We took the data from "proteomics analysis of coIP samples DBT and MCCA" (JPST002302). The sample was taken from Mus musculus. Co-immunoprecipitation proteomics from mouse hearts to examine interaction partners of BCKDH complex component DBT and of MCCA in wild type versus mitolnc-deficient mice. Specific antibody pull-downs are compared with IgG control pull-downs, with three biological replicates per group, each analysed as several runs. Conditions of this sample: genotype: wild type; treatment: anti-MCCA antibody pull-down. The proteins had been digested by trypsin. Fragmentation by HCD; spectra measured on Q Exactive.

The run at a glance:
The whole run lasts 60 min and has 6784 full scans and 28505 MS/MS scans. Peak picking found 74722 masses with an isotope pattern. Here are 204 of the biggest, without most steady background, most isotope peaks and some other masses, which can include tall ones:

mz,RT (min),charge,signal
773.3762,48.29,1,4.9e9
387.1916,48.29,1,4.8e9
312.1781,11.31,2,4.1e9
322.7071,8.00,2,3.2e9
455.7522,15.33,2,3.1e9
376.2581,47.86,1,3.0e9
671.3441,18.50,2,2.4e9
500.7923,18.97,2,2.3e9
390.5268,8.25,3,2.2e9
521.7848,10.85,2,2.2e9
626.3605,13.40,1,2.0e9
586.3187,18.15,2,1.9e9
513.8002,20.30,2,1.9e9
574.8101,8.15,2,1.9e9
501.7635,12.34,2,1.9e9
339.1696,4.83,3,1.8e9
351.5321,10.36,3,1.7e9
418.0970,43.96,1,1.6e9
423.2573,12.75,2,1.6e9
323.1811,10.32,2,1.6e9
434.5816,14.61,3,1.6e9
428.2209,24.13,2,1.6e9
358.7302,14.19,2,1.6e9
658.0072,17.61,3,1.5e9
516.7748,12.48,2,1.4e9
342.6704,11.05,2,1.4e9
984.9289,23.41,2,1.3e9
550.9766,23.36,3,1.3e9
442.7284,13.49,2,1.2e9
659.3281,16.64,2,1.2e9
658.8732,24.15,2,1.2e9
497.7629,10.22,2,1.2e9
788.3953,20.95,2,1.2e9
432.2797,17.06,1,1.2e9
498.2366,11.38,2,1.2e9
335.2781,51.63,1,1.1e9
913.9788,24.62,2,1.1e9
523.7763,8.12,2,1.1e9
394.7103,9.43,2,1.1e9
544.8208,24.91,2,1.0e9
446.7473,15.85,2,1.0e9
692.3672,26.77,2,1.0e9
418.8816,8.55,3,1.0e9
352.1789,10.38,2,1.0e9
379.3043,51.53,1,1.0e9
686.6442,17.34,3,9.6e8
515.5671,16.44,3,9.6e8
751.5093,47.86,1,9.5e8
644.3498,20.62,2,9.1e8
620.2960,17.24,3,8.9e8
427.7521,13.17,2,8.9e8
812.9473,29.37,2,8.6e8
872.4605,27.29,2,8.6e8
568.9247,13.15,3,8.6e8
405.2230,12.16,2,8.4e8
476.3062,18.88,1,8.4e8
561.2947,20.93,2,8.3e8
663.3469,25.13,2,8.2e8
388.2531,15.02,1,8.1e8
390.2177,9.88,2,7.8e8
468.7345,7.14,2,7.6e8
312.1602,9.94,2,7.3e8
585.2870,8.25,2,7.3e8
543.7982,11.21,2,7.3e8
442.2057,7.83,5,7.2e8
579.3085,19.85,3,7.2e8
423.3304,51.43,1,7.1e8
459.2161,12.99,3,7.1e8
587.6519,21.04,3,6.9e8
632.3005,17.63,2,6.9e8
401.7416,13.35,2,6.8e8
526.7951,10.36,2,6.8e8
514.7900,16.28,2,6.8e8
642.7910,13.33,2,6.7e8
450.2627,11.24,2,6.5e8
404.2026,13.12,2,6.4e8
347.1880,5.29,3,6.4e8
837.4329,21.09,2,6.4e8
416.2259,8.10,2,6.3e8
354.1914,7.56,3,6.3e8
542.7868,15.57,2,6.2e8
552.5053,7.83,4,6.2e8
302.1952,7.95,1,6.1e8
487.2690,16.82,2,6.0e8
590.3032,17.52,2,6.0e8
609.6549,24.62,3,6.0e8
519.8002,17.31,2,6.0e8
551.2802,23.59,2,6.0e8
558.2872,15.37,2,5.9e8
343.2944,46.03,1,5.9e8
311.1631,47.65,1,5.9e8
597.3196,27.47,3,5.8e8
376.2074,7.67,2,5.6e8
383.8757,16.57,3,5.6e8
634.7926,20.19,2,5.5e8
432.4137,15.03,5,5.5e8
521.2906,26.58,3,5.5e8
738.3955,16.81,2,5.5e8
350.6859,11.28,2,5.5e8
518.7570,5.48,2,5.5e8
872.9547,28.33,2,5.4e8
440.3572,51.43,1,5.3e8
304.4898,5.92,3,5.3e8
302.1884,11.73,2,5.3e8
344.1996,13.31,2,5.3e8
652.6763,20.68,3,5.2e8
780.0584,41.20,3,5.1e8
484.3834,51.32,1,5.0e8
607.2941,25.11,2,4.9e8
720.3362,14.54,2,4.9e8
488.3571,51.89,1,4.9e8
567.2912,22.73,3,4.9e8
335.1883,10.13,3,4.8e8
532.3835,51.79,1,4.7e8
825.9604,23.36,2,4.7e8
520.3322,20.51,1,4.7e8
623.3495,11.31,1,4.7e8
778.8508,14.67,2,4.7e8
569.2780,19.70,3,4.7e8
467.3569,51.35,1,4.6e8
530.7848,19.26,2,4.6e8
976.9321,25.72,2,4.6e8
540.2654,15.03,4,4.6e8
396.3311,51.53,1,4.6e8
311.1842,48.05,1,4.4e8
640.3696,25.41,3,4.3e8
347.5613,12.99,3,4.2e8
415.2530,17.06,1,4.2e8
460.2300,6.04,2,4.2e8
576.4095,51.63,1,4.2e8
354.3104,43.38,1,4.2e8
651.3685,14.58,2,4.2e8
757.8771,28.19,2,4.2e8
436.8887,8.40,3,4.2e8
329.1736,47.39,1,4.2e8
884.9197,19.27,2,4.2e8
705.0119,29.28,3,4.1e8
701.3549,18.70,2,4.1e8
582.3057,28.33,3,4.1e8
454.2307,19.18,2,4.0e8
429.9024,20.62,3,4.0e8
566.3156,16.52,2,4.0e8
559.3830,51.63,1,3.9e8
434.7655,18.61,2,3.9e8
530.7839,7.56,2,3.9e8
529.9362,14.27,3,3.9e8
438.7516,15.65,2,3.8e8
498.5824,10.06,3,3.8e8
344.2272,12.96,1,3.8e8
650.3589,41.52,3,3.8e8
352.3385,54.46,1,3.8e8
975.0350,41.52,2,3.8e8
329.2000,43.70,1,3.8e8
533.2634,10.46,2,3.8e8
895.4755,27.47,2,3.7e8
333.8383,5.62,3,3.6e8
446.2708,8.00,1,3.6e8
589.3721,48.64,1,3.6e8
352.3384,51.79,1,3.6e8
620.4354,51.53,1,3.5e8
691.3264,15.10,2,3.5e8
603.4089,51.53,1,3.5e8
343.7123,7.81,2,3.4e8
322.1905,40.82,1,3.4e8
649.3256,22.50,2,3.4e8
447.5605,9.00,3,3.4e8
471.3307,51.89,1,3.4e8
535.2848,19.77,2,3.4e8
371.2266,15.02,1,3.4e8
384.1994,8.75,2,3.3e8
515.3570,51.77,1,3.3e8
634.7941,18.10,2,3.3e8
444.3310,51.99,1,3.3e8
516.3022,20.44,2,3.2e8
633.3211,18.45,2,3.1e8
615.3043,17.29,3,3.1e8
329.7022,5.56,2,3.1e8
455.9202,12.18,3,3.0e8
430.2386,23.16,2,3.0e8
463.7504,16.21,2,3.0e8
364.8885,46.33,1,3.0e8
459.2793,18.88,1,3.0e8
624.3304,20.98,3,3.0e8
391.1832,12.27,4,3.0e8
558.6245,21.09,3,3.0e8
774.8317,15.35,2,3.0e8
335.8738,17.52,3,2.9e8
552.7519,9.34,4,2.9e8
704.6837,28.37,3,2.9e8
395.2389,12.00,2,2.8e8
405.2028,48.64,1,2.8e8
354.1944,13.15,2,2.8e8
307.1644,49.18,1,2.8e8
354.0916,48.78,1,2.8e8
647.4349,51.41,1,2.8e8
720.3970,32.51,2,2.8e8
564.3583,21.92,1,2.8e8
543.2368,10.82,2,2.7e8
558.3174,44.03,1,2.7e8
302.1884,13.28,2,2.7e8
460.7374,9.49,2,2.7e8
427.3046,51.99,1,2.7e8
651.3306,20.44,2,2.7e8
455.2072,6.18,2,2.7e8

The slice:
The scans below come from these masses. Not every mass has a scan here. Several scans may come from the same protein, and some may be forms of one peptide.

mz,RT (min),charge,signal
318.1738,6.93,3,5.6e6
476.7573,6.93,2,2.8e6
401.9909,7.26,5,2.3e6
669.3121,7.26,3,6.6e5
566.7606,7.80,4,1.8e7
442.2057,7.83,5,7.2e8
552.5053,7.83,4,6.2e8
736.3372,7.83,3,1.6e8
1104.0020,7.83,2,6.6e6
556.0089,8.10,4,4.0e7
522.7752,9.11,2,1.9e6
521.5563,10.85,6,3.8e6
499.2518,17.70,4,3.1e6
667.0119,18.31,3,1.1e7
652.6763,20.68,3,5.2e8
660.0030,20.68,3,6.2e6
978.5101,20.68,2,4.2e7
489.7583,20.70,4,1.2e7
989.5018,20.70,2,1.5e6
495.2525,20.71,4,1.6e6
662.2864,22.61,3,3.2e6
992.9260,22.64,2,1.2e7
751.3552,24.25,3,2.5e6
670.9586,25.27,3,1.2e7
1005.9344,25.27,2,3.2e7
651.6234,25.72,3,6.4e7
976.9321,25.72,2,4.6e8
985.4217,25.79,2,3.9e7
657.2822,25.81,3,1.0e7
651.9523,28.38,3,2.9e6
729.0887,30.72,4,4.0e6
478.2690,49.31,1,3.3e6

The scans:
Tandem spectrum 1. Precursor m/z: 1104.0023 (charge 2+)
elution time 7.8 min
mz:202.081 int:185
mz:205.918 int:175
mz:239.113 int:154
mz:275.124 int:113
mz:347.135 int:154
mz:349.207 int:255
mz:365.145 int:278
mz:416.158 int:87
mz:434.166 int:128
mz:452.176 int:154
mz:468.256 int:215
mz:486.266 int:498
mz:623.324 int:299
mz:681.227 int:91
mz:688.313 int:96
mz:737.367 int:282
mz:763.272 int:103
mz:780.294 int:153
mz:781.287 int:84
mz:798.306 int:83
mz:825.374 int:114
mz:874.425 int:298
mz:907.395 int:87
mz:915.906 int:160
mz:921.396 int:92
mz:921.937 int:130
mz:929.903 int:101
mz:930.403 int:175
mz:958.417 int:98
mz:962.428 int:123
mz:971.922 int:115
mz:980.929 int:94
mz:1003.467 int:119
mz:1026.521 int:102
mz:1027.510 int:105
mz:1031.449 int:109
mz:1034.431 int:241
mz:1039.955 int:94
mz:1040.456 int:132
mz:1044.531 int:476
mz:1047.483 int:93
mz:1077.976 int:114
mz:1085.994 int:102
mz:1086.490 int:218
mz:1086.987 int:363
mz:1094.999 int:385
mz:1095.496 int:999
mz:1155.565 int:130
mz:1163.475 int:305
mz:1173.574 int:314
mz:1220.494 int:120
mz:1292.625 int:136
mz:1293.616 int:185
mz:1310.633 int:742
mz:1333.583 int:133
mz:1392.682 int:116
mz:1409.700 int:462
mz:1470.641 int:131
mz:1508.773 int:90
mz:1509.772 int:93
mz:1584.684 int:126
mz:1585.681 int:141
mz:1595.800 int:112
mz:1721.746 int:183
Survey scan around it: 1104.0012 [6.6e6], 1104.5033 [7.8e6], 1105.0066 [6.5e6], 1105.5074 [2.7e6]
Fragment assignments:
y3 +TTK 349.207
y4 +H 486.266
y5 +H 623.324
y6 +N 737.367
y7 +H 874.425
y9 +GL 1044.531
y10 +E 1173.574
y11 +H 1310.633
y12 +V 1409.700
y13 +V 1508.773
y14 +S 1595.800
y16²⁺ +SC(cam) 921.937
y17²⁺ +Y 1003.467
b2 +NS 202.081
b3 +Y 365.145
b4 +S 452.176
b7 +C(cam)SV 798.306
b9 +VH 1034.431
b10 +E 1163.475
b11 +G 1220.494
b12 +L 1333.583
b13 +H 1470.641
b14 +N 1584.684
b15 +H 1721.746
b16²⁺ +H 929.903
y4-H2O 468.256
y9-H2O 1026.521
y9-NH3 1027.510
y10-H2O 1155.565
y11-H2O 1292.625
y11-NH3 1293.616
y12-NH3 1392.682
b3-H2O 347.135
b4-H2O 434.166
b6-H2O 681.227
b7-H2O 780.294
b7-NH3 781.287
b16-NH3²⁺ 921.396
b17-NH3²⁺ 971.922
p-H2O²⁺ 1094.999
p-NH3²⁺ 1095.496
int HT 239.113
int HH 275.124
b16²⁺ M+1 930.403
y13 M+1 1509.772
b14 M+1 1585.681
Candidate: NSYSC(cam)SVVHEGLHNHHTTK - firm, 99%
Protein: Immunoglobulin heavy constant gamma 2A (Ighg2a, P01865) (or a close relative)

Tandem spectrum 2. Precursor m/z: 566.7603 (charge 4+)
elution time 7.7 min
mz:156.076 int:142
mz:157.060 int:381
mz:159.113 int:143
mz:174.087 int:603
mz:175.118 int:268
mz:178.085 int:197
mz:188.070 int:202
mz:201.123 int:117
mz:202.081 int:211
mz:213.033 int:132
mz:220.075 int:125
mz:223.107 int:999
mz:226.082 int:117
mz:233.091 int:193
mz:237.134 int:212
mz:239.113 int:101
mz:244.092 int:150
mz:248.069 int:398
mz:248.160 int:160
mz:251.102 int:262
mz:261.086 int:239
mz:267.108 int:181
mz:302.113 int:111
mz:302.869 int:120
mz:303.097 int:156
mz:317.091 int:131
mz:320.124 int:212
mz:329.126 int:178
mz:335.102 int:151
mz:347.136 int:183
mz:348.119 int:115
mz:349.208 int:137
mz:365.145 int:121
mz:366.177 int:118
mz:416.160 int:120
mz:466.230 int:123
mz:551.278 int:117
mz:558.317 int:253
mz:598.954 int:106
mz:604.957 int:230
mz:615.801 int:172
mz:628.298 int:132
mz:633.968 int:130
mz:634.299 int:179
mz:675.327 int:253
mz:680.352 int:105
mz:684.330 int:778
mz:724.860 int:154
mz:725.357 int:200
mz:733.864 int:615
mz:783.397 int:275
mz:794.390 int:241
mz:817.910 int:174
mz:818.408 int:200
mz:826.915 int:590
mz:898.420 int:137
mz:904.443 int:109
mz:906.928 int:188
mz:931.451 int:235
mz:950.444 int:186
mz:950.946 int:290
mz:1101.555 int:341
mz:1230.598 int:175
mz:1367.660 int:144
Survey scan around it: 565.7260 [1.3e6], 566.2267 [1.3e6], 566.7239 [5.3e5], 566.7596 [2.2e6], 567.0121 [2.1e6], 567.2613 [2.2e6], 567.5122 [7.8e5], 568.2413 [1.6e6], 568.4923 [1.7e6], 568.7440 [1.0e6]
Fragment assignments:
y2 +TK 248.160
y3 +T 349.208
y5 +HH(cam) 680.352
y6 +N 794.390
y7 +H 931.451
y7²⁺ 466.230
y9 +GL 1101.555
y9²⁺ 551.278
y10 +E 1230.598
y10²⁺ 615.801
y11 +H 1367.660
y11²⁺ 684.330
y12²⁺ +V 733.864
y13²⁺ +V 783.397
y14²⁺ +S 826.915
y15²⁺ +C(cam) 906.928
y15³⁺ 604.957
y16²⁺ +S 950.444
y16³⁺ 633.968
b2 +NS 202.081
b3 +Y 365.145
y11-H2O²⁺ 675.327
y12-H2O²⁺ 724.860
y12-NH3²⁺ 725.357
y14-H2O²⁺ 817.910
y14-NH3²⁺ 818.408
y15-NH3²⁺ 898.420
b3-H2O 347.136
b3-NH3 348.119
a2 174.087
int SC(cam)-CO 220.075
int SY-CO 223.107
int SY-H2O 233.091
int VH 237.134
int HE-CO 239.113
int SC(cam) 248.069
int SY 251.102
int HE 267.108
int SC(cam)S-H2O 317.091
int SC(cam)S 335.102
int VHE 366.177
y16³⁺ M+1 634.299
y16²⁺ M+1 950.946
Candidate: NSYSC(cam)SVVHEGLHNHH(cam)TTK - speculative, 35% or NSYSC(cam)SVVHEGLHNH(cam)HTTK - speculative, 35% or other - speculative, 30%
Protein: Immunoglobulin heavy constant gamma 2A (Ighg2a, P01865) (or a close relative), if the peptide is right

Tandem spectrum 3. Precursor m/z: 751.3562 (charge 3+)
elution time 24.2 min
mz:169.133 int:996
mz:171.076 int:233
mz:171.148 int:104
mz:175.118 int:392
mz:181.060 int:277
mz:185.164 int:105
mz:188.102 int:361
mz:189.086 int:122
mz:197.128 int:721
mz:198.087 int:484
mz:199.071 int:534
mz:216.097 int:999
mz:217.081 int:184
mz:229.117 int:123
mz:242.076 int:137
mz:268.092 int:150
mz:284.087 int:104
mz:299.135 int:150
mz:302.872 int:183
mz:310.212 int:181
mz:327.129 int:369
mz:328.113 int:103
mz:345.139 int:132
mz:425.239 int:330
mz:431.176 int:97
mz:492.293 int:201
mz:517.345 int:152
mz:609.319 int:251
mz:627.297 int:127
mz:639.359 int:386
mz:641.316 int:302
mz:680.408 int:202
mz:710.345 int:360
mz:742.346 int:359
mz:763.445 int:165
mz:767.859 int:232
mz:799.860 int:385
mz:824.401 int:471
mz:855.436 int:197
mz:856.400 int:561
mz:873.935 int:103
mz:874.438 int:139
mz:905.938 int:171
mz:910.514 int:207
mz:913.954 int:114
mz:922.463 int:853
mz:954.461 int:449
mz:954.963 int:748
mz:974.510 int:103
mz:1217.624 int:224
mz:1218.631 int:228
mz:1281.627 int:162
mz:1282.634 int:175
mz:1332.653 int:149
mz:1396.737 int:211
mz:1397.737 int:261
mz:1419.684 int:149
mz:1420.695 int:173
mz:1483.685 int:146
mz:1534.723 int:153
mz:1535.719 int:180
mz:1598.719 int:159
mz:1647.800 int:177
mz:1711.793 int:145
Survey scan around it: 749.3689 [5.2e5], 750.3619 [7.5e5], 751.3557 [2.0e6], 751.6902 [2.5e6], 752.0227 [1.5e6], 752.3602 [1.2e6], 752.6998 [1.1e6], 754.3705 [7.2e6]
Fragment assignments:
y1 +R 175.118
y4 +SK(me)L 517.345
y5 +Y 680.408
y7 +FM(ox) 974.510
y10 +GSY 1281.627
y10²⁺ 641.316
y12 +SD 1483.685
y12²⁺ 742.346
y13 +D 1598.719
y13²⁺ 799.860
y14 +L 1711.793
y15²⁺ +V 905.938
y16²⁺ +P 954.461
b2 +NT 216.097
b3 +E 345.139
b8 856.400
y6-CH4SO 763.445
y7-CH4SO 910.514
y10-CH4SO 1217.624
y10-CH4SO²⁺ 609.319
y11-CH4SO 1332.653
y12-CH4SO 1419.684
y12-CH4SO²⁺ 710.345
y13-CH4SO 1534.723
y13-CH4SO²⁺ 767.859
y14-CH4SO 1647.800
y15-CH4SO²⁺ 873.935
y16-CH4SO²⁺ 922.463
b2-H2O 198.087
b2-NH3 199.071
b3-H2O 327.129
b3-NH3 328.113
a2 188.102
int PVL 310.212
int PVLD 425.239
int LDSD 431.176
int PVLDSD 627.297
y15-CH4SO²⁺ M+1 874.438
y16²⁺ M+1 954.963
y10-CH4SO M+1 1218.631
y10 M+1 1282.634
y12-CH4SO M+1 1420.695
y13-CH4SO M+1 1535.719
Candidate: NTEPVLDSDGSYFM(ox)YSK(me)LR - good, 85% or other - speculative, 15%
Protein: Immunoglobulin heavy constant gamma 2A (Ighg2a, P01865) (or a close relative)

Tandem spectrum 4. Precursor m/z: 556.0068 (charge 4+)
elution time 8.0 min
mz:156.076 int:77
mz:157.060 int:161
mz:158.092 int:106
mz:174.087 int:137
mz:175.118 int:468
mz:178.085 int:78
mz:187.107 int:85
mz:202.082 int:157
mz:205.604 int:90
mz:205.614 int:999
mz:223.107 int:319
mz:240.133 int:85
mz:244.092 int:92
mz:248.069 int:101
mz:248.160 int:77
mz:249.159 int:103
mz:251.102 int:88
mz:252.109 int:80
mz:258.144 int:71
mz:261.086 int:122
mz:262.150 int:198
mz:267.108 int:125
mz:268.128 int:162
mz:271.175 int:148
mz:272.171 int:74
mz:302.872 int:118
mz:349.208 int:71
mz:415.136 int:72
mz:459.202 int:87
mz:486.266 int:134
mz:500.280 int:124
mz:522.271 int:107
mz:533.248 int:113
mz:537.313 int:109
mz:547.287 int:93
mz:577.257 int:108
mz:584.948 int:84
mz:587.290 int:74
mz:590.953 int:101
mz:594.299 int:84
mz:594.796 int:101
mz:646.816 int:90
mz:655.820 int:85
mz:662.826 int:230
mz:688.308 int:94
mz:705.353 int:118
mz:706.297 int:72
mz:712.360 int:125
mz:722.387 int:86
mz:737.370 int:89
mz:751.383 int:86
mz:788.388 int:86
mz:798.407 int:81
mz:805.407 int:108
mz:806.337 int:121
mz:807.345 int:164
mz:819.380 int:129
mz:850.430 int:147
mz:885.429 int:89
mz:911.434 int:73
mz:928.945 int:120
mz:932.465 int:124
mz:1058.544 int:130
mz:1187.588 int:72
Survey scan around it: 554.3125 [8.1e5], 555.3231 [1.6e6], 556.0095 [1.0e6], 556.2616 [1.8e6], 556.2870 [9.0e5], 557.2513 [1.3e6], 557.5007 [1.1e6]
Fragment assignments:
y2 +TK 248.160
y3 +T 349.208
y4 +H 486.266
y6 +NH 737.370
y10 1187.588
y10²⁺ 594.299
y11²⁺ +H 662.826
y12²⁺ +V 712.360
y14²⁺ +SV 805.407
y15²⁺ +C(cam) 885.429
y16²⁺ +S 928.945
b2 +NS 202.082
a2 174.087
y10²⁺ M+1 594.796
Candidate: NSYSC(cam)SVVHE(me)GLHNHHTTK - speculative, 30% or other - fair, 70%
Protein: Immunoglobulin heavy constant gamma 2A (Ighg2a, P01865) (or a close relative), if the peptide is right

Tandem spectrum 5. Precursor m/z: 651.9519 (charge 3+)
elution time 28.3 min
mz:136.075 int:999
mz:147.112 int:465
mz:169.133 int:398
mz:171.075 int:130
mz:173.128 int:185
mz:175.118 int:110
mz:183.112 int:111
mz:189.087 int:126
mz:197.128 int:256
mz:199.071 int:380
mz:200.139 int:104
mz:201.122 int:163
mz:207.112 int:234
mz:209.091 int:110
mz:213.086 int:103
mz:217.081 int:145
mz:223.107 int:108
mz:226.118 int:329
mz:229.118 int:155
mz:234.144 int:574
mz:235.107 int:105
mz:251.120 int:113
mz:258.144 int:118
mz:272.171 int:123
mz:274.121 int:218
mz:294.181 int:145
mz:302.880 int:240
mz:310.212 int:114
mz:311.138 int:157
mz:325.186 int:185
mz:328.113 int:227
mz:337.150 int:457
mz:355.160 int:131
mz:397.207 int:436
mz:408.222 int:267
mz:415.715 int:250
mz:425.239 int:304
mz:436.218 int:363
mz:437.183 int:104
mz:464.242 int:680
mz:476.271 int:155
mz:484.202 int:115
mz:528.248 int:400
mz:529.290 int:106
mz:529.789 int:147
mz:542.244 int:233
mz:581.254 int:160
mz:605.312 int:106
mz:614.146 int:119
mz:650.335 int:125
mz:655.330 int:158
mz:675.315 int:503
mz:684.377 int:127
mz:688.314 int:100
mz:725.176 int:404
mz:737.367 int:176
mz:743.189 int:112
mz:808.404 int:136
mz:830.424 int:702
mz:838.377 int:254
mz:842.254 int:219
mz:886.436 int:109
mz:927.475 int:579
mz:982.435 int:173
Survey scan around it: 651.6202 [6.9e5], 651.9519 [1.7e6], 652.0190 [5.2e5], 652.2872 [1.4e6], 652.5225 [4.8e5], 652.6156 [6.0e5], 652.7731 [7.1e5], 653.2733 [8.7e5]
Fragment assignments:
y1 +K 147.112
y2 +S 234.144
y3 +Y 397.207
y4 +M 528.248
y5 +F 675.315
y6 +Y 838.377
y8 +GS 982.435
b2 +N(deam)T 217.081
b5 +EPV 542.244
b6 +L 655.330
b2-H2O 199.071
b3-H2O 328.113
a2 189.087
int PVL 310.212
int PVLD 425.239
immonium Y 136.075
Candidate: N(deam)TEPVLDSDGSYFMYSK - firm, 98%
Protein: Immunoglobulin heavy constant gamma 2A (Ighg2a, P01865) (or a close relative)

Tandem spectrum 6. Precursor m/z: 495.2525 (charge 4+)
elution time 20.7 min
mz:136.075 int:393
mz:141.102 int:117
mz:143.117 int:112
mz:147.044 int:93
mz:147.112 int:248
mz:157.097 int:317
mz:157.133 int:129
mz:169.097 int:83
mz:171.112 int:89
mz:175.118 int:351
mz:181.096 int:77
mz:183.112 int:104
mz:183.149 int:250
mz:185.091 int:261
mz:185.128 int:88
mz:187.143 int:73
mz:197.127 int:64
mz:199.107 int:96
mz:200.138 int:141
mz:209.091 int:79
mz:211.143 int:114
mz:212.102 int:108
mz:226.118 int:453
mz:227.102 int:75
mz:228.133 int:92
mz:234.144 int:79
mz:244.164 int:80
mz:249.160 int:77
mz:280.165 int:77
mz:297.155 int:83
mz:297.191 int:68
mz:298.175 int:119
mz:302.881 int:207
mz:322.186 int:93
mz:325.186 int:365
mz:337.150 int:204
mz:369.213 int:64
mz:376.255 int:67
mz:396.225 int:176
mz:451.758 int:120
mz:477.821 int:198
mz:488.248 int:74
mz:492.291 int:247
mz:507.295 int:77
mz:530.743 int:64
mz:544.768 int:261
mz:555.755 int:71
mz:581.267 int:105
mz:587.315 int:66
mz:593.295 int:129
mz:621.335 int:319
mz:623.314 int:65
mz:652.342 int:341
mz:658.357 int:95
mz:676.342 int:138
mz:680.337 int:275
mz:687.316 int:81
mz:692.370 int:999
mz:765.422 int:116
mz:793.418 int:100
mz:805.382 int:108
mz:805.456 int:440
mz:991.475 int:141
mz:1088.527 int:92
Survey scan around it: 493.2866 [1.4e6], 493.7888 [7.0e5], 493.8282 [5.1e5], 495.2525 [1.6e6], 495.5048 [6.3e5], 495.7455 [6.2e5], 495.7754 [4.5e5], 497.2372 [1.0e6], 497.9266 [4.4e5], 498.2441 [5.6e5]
Fragment assignments: none
Candidate: unknown

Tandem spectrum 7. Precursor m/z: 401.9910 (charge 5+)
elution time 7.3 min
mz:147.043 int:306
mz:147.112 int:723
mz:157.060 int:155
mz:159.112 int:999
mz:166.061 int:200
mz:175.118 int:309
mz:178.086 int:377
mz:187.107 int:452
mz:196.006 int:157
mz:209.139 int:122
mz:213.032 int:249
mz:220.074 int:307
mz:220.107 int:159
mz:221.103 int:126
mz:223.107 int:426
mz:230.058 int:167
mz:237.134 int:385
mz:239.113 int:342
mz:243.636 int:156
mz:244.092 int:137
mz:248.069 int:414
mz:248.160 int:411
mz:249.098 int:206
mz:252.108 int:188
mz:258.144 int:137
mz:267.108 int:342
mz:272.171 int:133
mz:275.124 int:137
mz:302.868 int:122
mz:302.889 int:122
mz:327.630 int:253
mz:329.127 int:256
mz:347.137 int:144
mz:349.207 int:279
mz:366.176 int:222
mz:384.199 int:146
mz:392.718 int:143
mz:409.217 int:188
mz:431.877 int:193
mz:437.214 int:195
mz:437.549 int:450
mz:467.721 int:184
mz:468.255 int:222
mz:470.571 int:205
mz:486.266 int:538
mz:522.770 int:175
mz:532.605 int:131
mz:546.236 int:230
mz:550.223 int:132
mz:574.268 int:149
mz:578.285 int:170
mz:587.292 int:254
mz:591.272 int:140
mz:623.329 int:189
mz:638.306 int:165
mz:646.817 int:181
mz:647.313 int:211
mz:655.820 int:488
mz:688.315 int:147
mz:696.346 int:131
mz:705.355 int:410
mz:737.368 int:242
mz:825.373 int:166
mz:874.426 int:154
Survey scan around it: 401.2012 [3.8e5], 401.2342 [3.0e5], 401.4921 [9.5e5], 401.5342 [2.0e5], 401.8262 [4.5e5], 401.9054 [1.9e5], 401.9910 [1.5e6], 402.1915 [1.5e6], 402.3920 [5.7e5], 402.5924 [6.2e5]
Against scan 1, this peptide measures about 201.07 Da lighter. The peaks in common include that scan's y3, y4, y5, y6 and y7.
Fragment assignments:
y1 +K 147.112
y2 +T 248.160
y3 +T 349.207
y4 +H 486.266
y4²⁺ 243.636
y5 +H 623.329
y6 +N 737.368
y7 +H 874.426
y9²⁺ +GL 522.770
y10²⁺ +E 587.292
y11²⁺ +H 655.820
y11³⁺ 437.549
y12²⁺ +V 705.355
y12³⁺ 470.571
y14³⁺ +SV 532.605
y4-H2O 468.255
y10-H2O²⁺ 578.285
y11-H2O²⁺ 646.817
y11-NH3²⁺ 647.313
y12-H2O²⁺ 696.346
a2 223.107
int C(cam)SV-H2O 329.127
int C(cam)SV 347.137
int VHE 366.176
int HEGL 437.214
Candidate: YSC(cam)SVVHEGLHNHHTTK - firm, 99%
Protein: Immunoglobulin heavy constant gamma 2A (Ighg2a, P01865) (or a close relative)

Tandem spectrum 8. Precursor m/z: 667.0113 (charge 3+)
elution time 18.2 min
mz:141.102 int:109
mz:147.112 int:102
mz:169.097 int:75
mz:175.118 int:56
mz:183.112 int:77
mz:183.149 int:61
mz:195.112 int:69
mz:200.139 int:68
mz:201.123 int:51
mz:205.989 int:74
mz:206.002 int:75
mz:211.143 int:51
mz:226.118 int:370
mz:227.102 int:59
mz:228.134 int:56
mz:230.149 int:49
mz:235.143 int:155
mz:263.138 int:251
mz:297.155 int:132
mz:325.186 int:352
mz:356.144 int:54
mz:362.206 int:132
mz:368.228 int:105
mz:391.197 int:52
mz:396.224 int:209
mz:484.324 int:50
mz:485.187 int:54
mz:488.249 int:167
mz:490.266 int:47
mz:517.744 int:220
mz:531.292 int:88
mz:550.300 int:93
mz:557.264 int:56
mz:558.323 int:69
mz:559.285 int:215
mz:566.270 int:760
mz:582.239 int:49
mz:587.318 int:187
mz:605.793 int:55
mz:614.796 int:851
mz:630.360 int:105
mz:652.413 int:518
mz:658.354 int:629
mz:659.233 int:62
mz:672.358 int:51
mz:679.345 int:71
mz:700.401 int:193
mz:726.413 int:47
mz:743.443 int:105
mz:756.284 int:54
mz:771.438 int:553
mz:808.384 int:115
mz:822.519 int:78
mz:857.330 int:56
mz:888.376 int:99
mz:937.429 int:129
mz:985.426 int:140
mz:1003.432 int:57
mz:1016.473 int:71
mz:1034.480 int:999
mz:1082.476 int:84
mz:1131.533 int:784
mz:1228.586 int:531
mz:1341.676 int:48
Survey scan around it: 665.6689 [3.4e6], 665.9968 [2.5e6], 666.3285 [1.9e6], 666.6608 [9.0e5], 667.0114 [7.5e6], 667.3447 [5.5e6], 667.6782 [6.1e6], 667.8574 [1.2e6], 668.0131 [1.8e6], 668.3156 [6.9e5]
Fragment assignments:
y1 +K 147.112
y4 +MTK(carb) 550.300
y5 +E 679.345
y6 +E 808.384
y7 +E 937.429
y8 +P 1034.480
y8²⁺ 517.744
y9 +P 1131.533
y9²⁺ 566.270
y10 +P 1228.586
y10²⁺ 614.796
y11 +L 1341.676
b2 +AP 169.097
b3 +Q 297.155
b4 +V 396.224
b5 +Y 559.285
b6 +V 658.354
b7 +L 771.438
y8-H2O 1016.473
y9-H2O²⁺ 557.264
y10-H2O²⁺ 605.793
a2 141.102
a4 368.228
a5 531.292
a6 630.360
a7 743.443
int LP-CO 183.149
int PP 195.112
int QV-CO 200.139
int LP 211.143
int PQ 226.118
int PE 227.102
int QV 228.134
int VY-CO 235.143
int VY 263.138
int PQV 325.186
int PEE 356.144
int VYV 362.206
int QVY 391.197
int PEEE 485.187
int PQVY 488.249
int QVYV 490.266
int PPEEE 582.239
int PQVYV 587.318
int PQVYVL 700.401
Candidate: APQVYVLPPPEEEMTK(carb)K - good, 90%
Protein: Immunoglobulin heavy constant gamma 2A (Ighg2a, P01865) (or a close relative)

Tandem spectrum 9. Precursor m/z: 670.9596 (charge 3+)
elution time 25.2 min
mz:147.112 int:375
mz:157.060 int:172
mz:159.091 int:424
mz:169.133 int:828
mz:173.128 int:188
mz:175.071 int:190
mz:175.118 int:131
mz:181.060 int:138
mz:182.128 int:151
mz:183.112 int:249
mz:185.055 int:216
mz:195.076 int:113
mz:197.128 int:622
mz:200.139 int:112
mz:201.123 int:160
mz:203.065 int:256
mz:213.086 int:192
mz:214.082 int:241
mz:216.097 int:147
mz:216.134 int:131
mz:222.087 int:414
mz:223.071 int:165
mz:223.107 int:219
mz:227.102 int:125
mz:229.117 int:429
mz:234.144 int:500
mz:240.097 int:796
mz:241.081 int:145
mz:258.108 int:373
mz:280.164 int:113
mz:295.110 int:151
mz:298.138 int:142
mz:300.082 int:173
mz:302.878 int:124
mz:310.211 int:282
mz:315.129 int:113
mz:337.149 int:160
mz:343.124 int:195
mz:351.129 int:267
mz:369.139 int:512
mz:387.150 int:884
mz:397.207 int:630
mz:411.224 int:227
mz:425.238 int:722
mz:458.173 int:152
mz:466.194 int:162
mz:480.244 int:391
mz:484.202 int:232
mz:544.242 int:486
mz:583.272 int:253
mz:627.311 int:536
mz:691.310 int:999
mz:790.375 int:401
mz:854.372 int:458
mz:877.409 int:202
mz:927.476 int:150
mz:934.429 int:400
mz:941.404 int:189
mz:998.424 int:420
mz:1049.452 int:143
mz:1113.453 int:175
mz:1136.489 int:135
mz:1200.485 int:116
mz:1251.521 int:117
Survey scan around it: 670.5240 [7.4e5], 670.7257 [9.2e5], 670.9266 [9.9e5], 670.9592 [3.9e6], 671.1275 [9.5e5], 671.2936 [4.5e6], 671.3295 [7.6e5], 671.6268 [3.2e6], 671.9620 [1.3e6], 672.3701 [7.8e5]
Relative to scan 5, the neutral mass is about 57.02 Da heavier. Shared peaks include that scan's y1, y2 and y3.
Fragment assignments:
y1 +K 147.112
y2 +S 234.144
y3 +Y 397.207
y4 +M(ox) 544.242
y5 +F 691.310
y6 +Y 854.372
y7 +S 941.404
y8 +G 998.424
y9 +D 1113.453
y10 +S 1200.485
b1 +(ac)-N 157.060
b2 +T 258.108
b3 +E 387.150
b4 +P 484.202
b5 +V 583.272
y2-H2O 216.134
y4-CH4SO 480.244
y5-CH4SO 627.311
y5-H2O²⁺ 337.149
y6-CH4SO 790.375
y7-CH4SO 877.409
y8-CH4SO 934.429
y9-CH4SO 1049.452
y10-CH4SO 1136.489
y11-CH4SO 1251.521
b2-H2O 240.097
b2-NH3 241.081
b3-H2O 369.139
b4-H2O 466.194
int PV-CO 169.133
int DS-CO 175.071
int DS-H2O 185.055
int PV 197.128
int LD-CO 201.123
int DS 203.065
int EP 227.102
int LD 229.117
int FM(ox) 295.110
int PVL 310.211
int PVLD 425.238
int YFM(ox) 458.173
Candidate: (ac)-NTEPVLDSDGSYFM(ox)YSK - good, 90%
Protein: Immunoglobulin heavy constant gamma 2A (Ighg2a, P01865) (or a close relative)

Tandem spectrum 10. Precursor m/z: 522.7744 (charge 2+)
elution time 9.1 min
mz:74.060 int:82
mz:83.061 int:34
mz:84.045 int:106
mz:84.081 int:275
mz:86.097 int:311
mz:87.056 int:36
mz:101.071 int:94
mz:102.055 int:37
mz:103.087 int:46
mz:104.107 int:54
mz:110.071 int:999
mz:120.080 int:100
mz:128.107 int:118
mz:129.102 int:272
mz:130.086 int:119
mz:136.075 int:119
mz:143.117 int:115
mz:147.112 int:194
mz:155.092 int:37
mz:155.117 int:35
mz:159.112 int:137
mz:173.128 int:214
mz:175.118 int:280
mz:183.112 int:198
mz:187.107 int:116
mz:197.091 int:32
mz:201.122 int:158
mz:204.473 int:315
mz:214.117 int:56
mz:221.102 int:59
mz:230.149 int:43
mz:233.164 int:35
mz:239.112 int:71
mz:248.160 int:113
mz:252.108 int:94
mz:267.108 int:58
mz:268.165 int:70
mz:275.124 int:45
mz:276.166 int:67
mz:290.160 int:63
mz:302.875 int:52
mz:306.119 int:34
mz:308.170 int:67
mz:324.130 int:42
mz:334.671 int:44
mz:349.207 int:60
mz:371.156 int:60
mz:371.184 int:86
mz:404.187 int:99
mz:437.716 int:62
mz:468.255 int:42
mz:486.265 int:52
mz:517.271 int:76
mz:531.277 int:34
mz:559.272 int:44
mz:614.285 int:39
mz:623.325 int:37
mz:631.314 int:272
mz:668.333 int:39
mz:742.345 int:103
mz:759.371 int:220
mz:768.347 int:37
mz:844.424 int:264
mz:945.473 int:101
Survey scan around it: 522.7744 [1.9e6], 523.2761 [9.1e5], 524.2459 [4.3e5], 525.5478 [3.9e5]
Against scan 7, the neutral mass is about 961.38 Da lighter. The peaks in common include scan 7's y1, y2, y3, y4 and y5.
Fragment assignments:
y1 +K 147.112
y2 +T 248.160
y3 +T 349.207
y4 +H 486.265
y5 +H 623.325
y7²⁺ +HN 437.716
b3 +GLH 308.170
b5 +NH 559.272
y1-H2O 129.102
y1-NH3 130.086
y2-H2O 230.149
y4-H2O 468.255
b3-H2O 290.160
a2 143.117
a5 531.277
immonium T 74.060
immonium K-NH3 84.081
immonium L/I 86.097
immonium N 87.056
immonium H 110.071
Candidate: GLHNHHTTK - good, 90%
Protein: Immunoglobulin heavy constant gamma 2A (Ighg2a, P01865) (or a close relative)

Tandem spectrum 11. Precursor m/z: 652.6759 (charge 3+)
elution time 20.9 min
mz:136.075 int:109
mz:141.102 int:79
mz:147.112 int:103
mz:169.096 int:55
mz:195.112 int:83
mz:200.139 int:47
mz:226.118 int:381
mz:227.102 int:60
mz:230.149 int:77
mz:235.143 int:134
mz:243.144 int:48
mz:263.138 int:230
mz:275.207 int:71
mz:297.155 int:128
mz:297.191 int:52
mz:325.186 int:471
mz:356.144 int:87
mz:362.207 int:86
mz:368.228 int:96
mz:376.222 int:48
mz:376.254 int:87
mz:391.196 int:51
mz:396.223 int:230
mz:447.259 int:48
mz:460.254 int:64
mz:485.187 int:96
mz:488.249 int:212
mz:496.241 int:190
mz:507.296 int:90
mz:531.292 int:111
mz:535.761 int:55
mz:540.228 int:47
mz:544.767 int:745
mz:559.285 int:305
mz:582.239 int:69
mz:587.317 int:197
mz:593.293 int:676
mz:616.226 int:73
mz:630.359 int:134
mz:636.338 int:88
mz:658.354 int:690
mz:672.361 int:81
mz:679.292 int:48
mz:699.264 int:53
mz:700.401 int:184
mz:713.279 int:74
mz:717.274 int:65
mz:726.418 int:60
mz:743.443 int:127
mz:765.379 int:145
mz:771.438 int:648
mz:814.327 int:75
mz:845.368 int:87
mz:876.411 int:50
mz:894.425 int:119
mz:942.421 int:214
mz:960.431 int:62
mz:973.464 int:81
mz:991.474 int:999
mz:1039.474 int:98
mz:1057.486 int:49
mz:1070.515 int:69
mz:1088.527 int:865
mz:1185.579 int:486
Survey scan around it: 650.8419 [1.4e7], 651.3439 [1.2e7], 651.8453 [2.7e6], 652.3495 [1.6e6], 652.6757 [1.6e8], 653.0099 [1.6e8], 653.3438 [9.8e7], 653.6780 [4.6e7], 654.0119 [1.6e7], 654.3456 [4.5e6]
Relative to scan 8, this peptide measures about 43.01 Da lighter. The peaks in common include that scan's b2, b3, b4, b5, b6, b7 and y1. Moved by the same mass: scan 8's y4 to 507.296, y5 to 636.338, y6 to 765.379, y7 to 894.425, y8 to 991.474.
Fragment assignments:
y1 +K 147.112
y2 +K 275.207
y3 +T 376.254
y4 +M 507.296
y5 +E 636.338
y6 +E 765.379
y7 +E 894.425
y8 +P 991.474
y8²⁺ 496.241
y9 +P 1088.527
y9²⁺ 544.767
y10 +P 1185.579
y10²⁺ 593.293
b2 +AP 169.096
b3 +Q 297.155
b4 +V 396.223
b5 +Y 559.285
b6 +V 658.354
b7 +L 771.438
y7-H2O 876.411
y8-H2O 973.464
y9-H2O 1070.515
y9-H2O²⁺ 535.761
a2 141.102
a4 368.228
a5 531.292
a6 630.359
a7 743.443
int PP 195.112
int PQ 226.118
int PE 227.102
int TK 230.149
int VY-CO 235.143
int VY 263.138
int PQV 325.186
int PEE 356.144
int VYV 362.207
int YVL 376.222
int QVY 391.196
int PEEE 485.187
int PQVY 488.249
int PPEEE 582.239
int PQVYV 587.317
int PEEEM 616.226
int PPPEEE 679.292
int PQVYVL 700.401
int PPEEEM 713.279
int PEEEMT 717.274
immonium Y 136.075
Candidate: APQVYVLPPPEEEMTKK - firm, 99%
Protein: Immunoglobulin heavy constant gamma 2A (Ighg2a, P01865) (or a close relative)

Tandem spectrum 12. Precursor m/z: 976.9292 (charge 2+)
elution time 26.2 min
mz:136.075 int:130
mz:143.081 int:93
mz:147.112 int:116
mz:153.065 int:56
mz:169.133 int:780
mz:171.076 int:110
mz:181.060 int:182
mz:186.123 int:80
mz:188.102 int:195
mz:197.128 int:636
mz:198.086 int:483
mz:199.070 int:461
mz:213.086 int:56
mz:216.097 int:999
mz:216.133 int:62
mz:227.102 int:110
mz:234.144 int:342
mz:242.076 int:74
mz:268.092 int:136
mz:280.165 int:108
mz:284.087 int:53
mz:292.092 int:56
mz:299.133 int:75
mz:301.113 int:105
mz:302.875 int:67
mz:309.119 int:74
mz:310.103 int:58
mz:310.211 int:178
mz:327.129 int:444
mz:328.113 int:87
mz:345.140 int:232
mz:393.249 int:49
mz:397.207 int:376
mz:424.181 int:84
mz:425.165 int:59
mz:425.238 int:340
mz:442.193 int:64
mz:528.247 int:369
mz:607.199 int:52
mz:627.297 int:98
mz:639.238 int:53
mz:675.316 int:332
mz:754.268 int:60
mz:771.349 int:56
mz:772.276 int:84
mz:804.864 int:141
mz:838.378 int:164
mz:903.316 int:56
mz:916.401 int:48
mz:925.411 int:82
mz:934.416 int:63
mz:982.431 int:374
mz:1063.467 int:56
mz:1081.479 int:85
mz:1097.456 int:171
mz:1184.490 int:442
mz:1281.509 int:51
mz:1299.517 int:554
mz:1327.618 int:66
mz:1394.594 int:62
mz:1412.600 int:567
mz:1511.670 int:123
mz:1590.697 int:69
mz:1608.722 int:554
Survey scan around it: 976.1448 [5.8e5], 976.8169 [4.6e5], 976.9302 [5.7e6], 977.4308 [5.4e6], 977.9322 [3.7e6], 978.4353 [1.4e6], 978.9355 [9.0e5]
Compared with scan 5, this peptide measures about 0.99 Da lighter. The peaks in common include scan 5's y1, y2, y3, y4, y5, y6 and y8. Moved by the same mass: scan 5's b2 to 216.097.
Fragment assignments:
y1 +K 147.112
y2 +S 234.144
y3 +Y 397.207
y4 +M 528.247
y5 +F 675.316
y6 +Y 838.378
y7 +S 925.411
y8 +G 982.431
y9 +D 1097.456
y10 +S 1184.490
y11 +D 1299.517
y12 +L 1412.600
y13 +V 1511.670
y14 +P 1608.722
y14²⁺ 804.864
b2 +NT 216.097
b3 +E 345.140
b4 +P 442.193
y2-H2O 216.133
y11-H2O 1281.509
y12-H2O 1394.594
y14-H2O 1590.697
b2-H2O 198.086
b2-NH3 199.070
b3-H2O 327.129
b3-NH3 328.113
b4-H2O 424.181
b4-NH3 425.165
a2 188.102
int PV-CO 169.133
int PV 197.128
int EP 227.102
int PVL 310.211
int PVLD 425.238
int PVLDSD 627.297
immonium Y 136.075
Candidate: NTEPVLDSDGSYFMYSK - firm, 99%
Protein: Immunoglobulin heavy constant gamma 2A (Ighg2a, P01865) (or a close relative)

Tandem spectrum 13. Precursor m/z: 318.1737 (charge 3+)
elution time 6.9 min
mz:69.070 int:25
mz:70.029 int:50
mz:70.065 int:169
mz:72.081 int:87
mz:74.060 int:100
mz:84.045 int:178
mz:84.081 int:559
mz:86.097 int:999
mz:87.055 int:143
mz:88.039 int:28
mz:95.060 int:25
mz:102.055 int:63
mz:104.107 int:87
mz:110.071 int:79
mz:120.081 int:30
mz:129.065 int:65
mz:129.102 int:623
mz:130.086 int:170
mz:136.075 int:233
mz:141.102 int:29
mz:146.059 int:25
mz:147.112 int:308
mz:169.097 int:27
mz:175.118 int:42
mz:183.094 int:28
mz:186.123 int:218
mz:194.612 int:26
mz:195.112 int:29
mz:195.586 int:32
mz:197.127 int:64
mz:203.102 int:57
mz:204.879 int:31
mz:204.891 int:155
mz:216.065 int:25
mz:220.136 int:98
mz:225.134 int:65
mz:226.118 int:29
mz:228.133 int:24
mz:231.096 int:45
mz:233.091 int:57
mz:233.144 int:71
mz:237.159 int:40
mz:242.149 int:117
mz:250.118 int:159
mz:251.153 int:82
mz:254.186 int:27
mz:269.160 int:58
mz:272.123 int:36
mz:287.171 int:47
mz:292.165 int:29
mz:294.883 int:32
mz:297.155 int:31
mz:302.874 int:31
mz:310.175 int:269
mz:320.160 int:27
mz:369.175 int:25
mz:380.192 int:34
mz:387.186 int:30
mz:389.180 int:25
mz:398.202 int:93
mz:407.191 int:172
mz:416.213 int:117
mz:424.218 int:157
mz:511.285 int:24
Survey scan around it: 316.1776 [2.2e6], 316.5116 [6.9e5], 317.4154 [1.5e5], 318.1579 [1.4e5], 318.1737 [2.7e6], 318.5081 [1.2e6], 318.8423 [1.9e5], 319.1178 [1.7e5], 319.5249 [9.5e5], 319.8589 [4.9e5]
Fragment assignments:
y1 +K 147.112
y1²⁺ 74.060
y2 +Y 310.175
y3 +N 424.218
b2 +GK 186.123
b3 +T 287.171
b4 +E 416.213
y1-H2O 129.102
y1-NH3 130.086
y2-H2O 292.165
y3-NH3 407.191
b2-NH3 169.097
b4-H2O 398.202
b5-H2O 511.285
int TE-CO 203.102
int LN 228.133
int TE 231.096
immonium E-H2O 84.045
immonium K-NH3 84.081
immonium L/I 86.097
immonium N 87.055
immonium E 102.055
immonium Y 136.075
Candidate: GKTELNYK - firm, 99%
Protein: Immunoglobulin heavy constant gamma 2A (Ighg2a, P01865) (or a close relative)

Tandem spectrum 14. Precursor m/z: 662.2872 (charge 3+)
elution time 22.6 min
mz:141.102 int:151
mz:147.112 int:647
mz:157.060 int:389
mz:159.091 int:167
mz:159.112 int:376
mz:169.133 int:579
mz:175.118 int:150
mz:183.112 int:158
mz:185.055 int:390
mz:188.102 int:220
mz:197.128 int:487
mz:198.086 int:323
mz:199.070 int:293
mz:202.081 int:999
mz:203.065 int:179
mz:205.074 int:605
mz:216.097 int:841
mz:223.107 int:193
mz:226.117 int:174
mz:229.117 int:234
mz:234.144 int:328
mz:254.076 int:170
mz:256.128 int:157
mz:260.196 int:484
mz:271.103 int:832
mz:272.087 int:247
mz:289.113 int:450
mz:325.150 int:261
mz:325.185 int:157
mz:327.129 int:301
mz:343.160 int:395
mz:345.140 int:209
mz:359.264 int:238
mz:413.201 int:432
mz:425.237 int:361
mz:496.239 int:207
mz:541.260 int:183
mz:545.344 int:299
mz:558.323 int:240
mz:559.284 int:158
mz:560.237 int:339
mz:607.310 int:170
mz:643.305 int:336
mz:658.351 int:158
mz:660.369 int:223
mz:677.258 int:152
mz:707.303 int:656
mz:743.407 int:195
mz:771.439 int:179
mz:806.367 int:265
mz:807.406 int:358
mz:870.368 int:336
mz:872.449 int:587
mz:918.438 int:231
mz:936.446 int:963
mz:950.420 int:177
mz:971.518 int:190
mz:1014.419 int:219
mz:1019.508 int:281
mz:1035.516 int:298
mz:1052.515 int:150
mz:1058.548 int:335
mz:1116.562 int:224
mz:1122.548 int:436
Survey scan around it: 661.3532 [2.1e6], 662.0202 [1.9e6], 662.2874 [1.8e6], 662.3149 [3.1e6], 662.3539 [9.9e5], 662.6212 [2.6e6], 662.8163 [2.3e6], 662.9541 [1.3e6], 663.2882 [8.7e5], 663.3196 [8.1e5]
Against scan 12, the neutral mass is about 32.00 Da heavier. Shared peaks include scan 12's b2, b3, y1 and y2. Shifted by that mass: that scan's y4 to 560.237, y5 to 707.303, y6 to 870.368, y8 to 1014.419.
Fragment assignments:
y1 +K 147.112
y2 +S 234.144
y4 +M(diox)Y 560.237
y5 +F 707.303
y6 +Y 870.368
y8 +GS 1014.419
b2 +NT 216.097
b3 +E 345.140
b5 +PV 541.260
b2-H2O 198.086
b2-NH3 199.070
b3-H2O 327.129
a2 188.102
int PVLD 425.237
Candidate: NTEPVLDSDGSYFM(diox)YSK - good, 90%
Protein: Immunoglobulin heavy constant gamma 2A (Ighg2a, P01865) (or a close relative)

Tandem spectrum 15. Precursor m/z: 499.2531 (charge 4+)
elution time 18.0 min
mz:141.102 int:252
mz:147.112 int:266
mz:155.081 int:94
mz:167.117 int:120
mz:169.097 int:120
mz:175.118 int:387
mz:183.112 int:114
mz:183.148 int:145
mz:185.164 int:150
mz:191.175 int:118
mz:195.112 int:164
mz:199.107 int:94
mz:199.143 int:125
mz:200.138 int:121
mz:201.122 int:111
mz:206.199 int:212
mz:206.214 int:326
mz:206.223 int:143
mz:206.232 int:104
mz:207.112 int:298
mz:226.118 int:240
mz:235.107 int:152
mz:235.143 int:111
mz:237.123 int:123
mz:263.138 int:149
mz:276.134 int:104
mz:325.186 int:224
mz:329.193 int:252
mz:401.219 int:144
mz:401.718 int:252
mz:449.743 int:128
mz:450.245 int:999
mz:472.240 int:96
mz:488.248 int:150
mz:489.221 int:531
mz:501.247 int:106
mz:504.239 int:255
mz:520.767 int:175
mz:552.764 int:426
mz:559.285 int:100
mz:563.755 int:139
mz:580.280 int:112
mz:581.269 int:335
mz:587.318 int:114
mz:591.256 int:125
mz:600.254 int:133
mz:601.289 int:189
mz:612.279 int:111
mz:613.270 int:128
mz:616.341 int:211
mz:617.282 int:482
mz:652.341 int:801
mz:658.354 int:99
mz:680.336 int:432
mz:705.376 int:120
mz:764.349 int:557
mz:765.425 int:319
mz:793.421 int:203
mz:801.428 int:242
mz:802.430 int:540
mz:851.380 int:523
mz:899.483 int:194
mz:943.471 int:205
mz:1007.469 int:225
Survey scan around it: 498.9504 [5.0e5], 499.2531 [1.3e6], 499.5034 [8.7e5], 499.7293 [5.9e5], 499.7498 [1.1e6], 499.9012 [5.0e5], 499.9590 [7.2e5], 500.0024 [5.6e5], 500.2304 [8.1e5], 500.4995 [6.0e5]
Fragment assignments: none
Candidate: no peptide assigned

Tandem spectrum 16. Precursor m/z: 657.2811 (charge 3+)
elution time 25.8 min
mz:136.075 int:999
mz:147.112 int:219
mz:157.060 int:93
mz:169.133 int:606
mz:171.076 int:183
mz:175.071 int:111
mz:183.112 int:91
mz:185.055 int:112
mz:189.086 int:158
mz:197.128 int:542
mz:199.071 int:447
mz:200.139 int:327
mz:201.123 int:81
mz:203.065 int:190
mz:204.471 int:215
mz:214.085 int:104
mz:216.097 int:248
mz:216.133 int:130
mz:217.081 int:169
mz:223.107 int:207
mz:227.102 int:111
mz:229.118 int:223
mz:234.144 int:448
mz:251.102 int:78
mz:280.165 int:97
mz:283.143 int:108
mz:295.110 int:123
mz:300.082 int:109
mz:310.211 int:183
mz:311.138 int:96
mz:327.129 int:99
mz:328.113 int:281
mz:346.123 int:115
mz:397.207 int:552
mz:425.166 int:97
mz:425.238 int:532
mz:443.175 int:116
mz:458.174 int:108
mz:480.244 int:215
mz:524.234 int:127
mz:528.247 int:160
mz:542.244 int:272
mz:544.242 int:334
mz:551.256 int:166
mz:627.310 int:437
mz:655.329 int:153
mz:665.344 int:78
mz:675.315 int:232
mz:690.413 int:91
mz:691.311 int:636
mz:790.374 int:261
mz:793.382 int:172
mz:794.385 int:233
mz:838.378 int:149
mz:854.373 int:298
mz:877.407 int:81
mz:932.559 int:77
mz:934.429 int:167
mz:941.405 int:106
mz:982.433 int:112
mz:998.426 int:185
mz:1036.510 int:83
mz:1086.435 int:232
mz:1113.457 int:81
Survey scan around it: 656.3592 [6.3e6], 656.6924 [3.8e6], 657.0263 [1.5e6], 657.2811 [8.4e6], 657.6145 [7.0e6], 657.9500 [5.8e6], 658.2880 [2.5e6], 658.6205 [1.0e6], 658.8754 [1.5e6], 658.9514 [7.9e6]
Against scan 5, this peptide measures about 15.99 Da heavier. Recurring here: that scan's b2, b5, b6, y1, y2 and y3. Moved by the same mass: that scan's y4 to 544.242, y5 to 691.311, y6 to 854.373, y8 to 998.426.
Fragment assignments:
y1 +K 147.112
y2 +S 234.144
y3 +Y 397.207
y4 +M(ox) 544.242
y5 +F 691.311
y6 +Y 854.373
y7 +S 941.405
y8 +G 998.426
y9 +D 1113.457
b2 +N(deam)T 217.081
b3 +E 346.123
b4 +P 443.175
b5 +V 542.244
b6 +L 655.329
y2-H2O 216.133
y4-CH4SO 480.244
y5-CH4SO 627.310
y6-CH4SO 790.374
y7-CH4SO 877.407
y8-CH4SO 934.429
b2-H2O 199.071
b3-H2O 328.113
b4-H2O 425.166
b5-H2O 524.234
a2 189.086
int PV-CO 169.133
int DS-CO 175.071
int DS-H2O 185.055
int PV 197.128
int LD-CO 201.123
int DS 203.065
int SY-CO 223.107
int EP 227.102
int LD 229.118
int SY 251.102
int YF-CO 283.143
int FM(ox) 295.110
int PVL 310.211
int YF 311.138
int PVLD 425.238
int YFM(ox) 458.174
immonium Y 136.075
Candidate: N(deam)TEPVLDSDGSYFM(ox)YSK - firm, 98%
Protein: Immunoglobulin heavy constant gamma 2A (Ighg2a, P01865) (or a close relative)

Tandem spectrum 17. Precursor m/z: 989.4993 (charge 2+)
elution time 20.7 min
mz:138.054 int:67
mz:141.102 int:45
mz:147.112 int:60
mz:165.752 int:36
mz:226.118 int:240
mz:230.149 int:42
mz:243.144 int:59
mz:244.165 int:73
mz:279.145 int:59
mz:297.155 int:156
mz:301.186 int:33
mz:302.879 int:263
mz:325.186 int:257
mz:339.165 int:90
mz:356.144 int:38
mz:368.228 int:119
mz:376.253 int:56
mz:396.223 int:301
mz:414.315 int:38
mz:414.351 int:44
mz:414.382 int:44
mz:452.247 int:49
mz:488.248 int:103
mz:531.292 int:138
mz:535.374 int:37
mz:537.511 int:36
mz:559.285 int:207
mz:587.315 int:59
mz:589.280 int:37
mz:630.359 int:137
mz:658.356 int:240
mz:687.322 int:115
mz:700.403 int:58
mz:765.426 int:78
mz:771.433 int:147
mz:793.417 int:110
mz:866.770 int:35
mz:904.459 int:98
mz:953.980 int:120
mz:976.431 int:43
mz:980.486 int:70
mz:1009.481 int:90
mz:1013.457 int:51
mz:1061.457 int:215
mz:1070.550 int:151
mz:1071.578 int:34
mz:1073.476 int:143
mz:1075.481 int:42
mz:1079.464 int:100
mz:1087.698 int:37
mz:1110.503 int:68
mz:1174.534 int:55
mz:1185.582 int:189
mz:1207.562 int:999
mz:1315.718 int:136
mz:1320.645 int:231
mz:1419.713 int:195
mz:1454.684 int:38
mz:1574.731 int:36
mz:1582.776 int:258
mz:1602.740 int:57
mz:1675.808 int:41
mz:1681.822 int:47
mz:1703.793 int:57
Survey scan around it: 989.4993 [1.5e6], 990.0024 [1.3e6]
Against scan 11, this peptide measures about 21.98 Da heavier. Shared peaks include scan 11's b3, b4, b5, b6, b7, y1 and y3. Moved by the same mass: scan 11's y8 to 1013.457, y9 to 1110.503, y10 to 1207.562.
Fragment assignments:
y1 +K 147.112
y3 +TK 376.253
y8 1013.457
y9 +P 1110.503
y10 +P 1207.562
y11 +L 1320.645
y12 +V 1419.713
y13 +Y 1582.776
y16²⁺ +PQV 953.980
b3 +APQ 297.155
b4 +V 396.223
b5 +Y 559.285
b6 +V 658.356
b7 +L 771.433
b14 1602.740
b15 +T 1703.793
b3-H2O 279.145
b13-NH3 1454.684
a2 141.102
a4 368.228
a5 531.292
a6 630.359
a15 1675.808
p-H2O²⁺ 980.486
int PQ 226.118
int TK 230.149
int PQV 325.186
int PQVY 488.248
int PQVYV 587.315
int PQVYVL 700.403
Candidate: APQVYVLPPPEEEMTKK, carrying a sodium ion in place of a proton (+21.982 Da) at an undetermined site - good, 90%
Protein: Immunoglobulin heavy constant gamma 2A (Ighg2a, P01865) (or a close relative)

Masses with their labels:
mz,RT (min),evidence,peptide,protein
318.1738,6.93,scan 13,GKTELNYK,Ighg2a (or a close relative)
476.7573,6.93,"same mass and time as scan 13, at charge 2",GKTELNYK,Ighg2a (or a close relative)
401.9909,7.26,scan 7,YSC(cam)SVVHEGLHNHHTTK,Ighg2a (or a close relative)
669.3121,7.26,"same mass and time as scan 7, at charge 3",YSC(cam)SVVHEGLHNHHTTK,Ighg2a (or a close relative)
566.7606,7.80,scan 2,NSYSC(cam)SVVHEGLHNHH(cam)TTK (only a guess),"Ighg2a (or a close relative), if the peptide is right"
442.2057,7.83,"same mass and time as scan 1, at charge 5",NSYSC(cam)SVVHEGLHNHHTTK,Ighg2a (or a close relative)
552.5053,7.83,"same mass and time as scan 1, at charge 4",NSYSC(cam)SVVHEGLHNHHTTK,Ighg2a (or a close relative)
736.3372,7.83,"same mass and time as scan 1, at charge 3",NSYSC(cam)SVVHEGLHNHHTTK,Ighg2a (or a close relative)
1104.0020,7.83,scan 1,NSYSC(cam)SVVHEGLHNHHTTK,Ighg2a (or a close relative)
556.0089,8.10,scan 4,NSYSC(cam)SVVHE(me)GLHNHHTTK (only a guess),"Ighg2a (or a close relative), if the peptide is right"
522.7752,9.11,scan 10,GLHNHHTTK,Ighg2a (or a close relative)
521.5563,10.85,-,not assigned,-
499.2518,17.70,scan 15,not assigned,-
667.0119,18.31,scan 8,APQVYVLPPPEEEMTK(carb)K,Ighg2a (or a close relative)
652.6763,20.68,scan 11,APQVYVLPPPEEEMTKK,Ighg2a (or a close relative)
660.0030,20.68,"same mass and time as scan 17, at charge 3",APQVYVLPPPEEEMTKK with a sodium ion in place of a proton (+21.982 Da) (unlocalised),Ighg2a (or a close relative)
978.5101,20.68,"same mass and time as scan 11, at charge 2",APQVYVLPPPEEEMTKK,Ighg2a (or a close relative)
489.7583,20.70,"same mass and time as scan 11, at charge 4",APQVYVLPPPEEEMTKK,Ighg2a (or a close relative)
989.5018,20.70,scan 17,APQVYVLPPPEEEMTKK + a sodium ion in place of a proton (+21.982 Da) (site open),Ighg2a (or a close relative)
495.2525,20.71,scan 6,not assigned,-
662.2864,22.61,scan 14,NTEPVLDSDGSYFM(diox)YSK,Ighg2a (or a close relative)
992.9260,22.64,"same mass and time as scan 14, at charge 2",NTEPVLDSDGSYFM(diox)YSK,Ighg2a (or a close relative)
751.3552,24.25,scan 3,NTEPVLDSDGSYFM(ox)YSK(me)LR,Ighg2a (or a close relative)
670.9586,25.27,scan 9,(ac)-NTEPVLDSDGSYFM(ox)YSK,Ighg2a (or a close relative)
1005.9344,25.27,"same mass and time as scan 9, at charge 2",(ac)-NTEPVLDSDGSYFM(ox)YSK,Ighg2a (or a close relative)
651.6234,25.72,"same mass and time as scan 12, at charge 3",NTEPVLDSDGSYFMYSK,Ighg2a (or a close relative)
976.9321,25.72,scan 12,NTEPVLDSDGSYFMYSK,Ighg2a (or a close relative)
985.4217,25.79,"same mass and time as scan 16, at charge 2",N(deam)TEPVLDSDGSYFM(ox)YSK,Ighg2a (or a close relative)
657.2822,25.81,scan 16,N(deam)TEPVLDSDGSYFM(ox)YSK,Ighg2a (or a close relative)
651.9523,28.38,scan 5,N(deam)TEPVLDSDGSYFMYSK,Ighg2a (or a close relative)
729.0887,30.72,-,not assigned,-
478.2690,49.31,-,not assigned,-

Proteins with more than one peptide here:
- Scans 1, 3, 5, 7, 8, 9, 10, 11, 12, 13, 14, 16 and 17: 7 peptides of Immunoglobulin heavy constant gamma 2A (Ighg2a, P01865). These scans cover residues 227-243, 267-293 and 303-321 of its 398 residues. Each could also come from a close relative. Scans 2 and 4 may belong here too.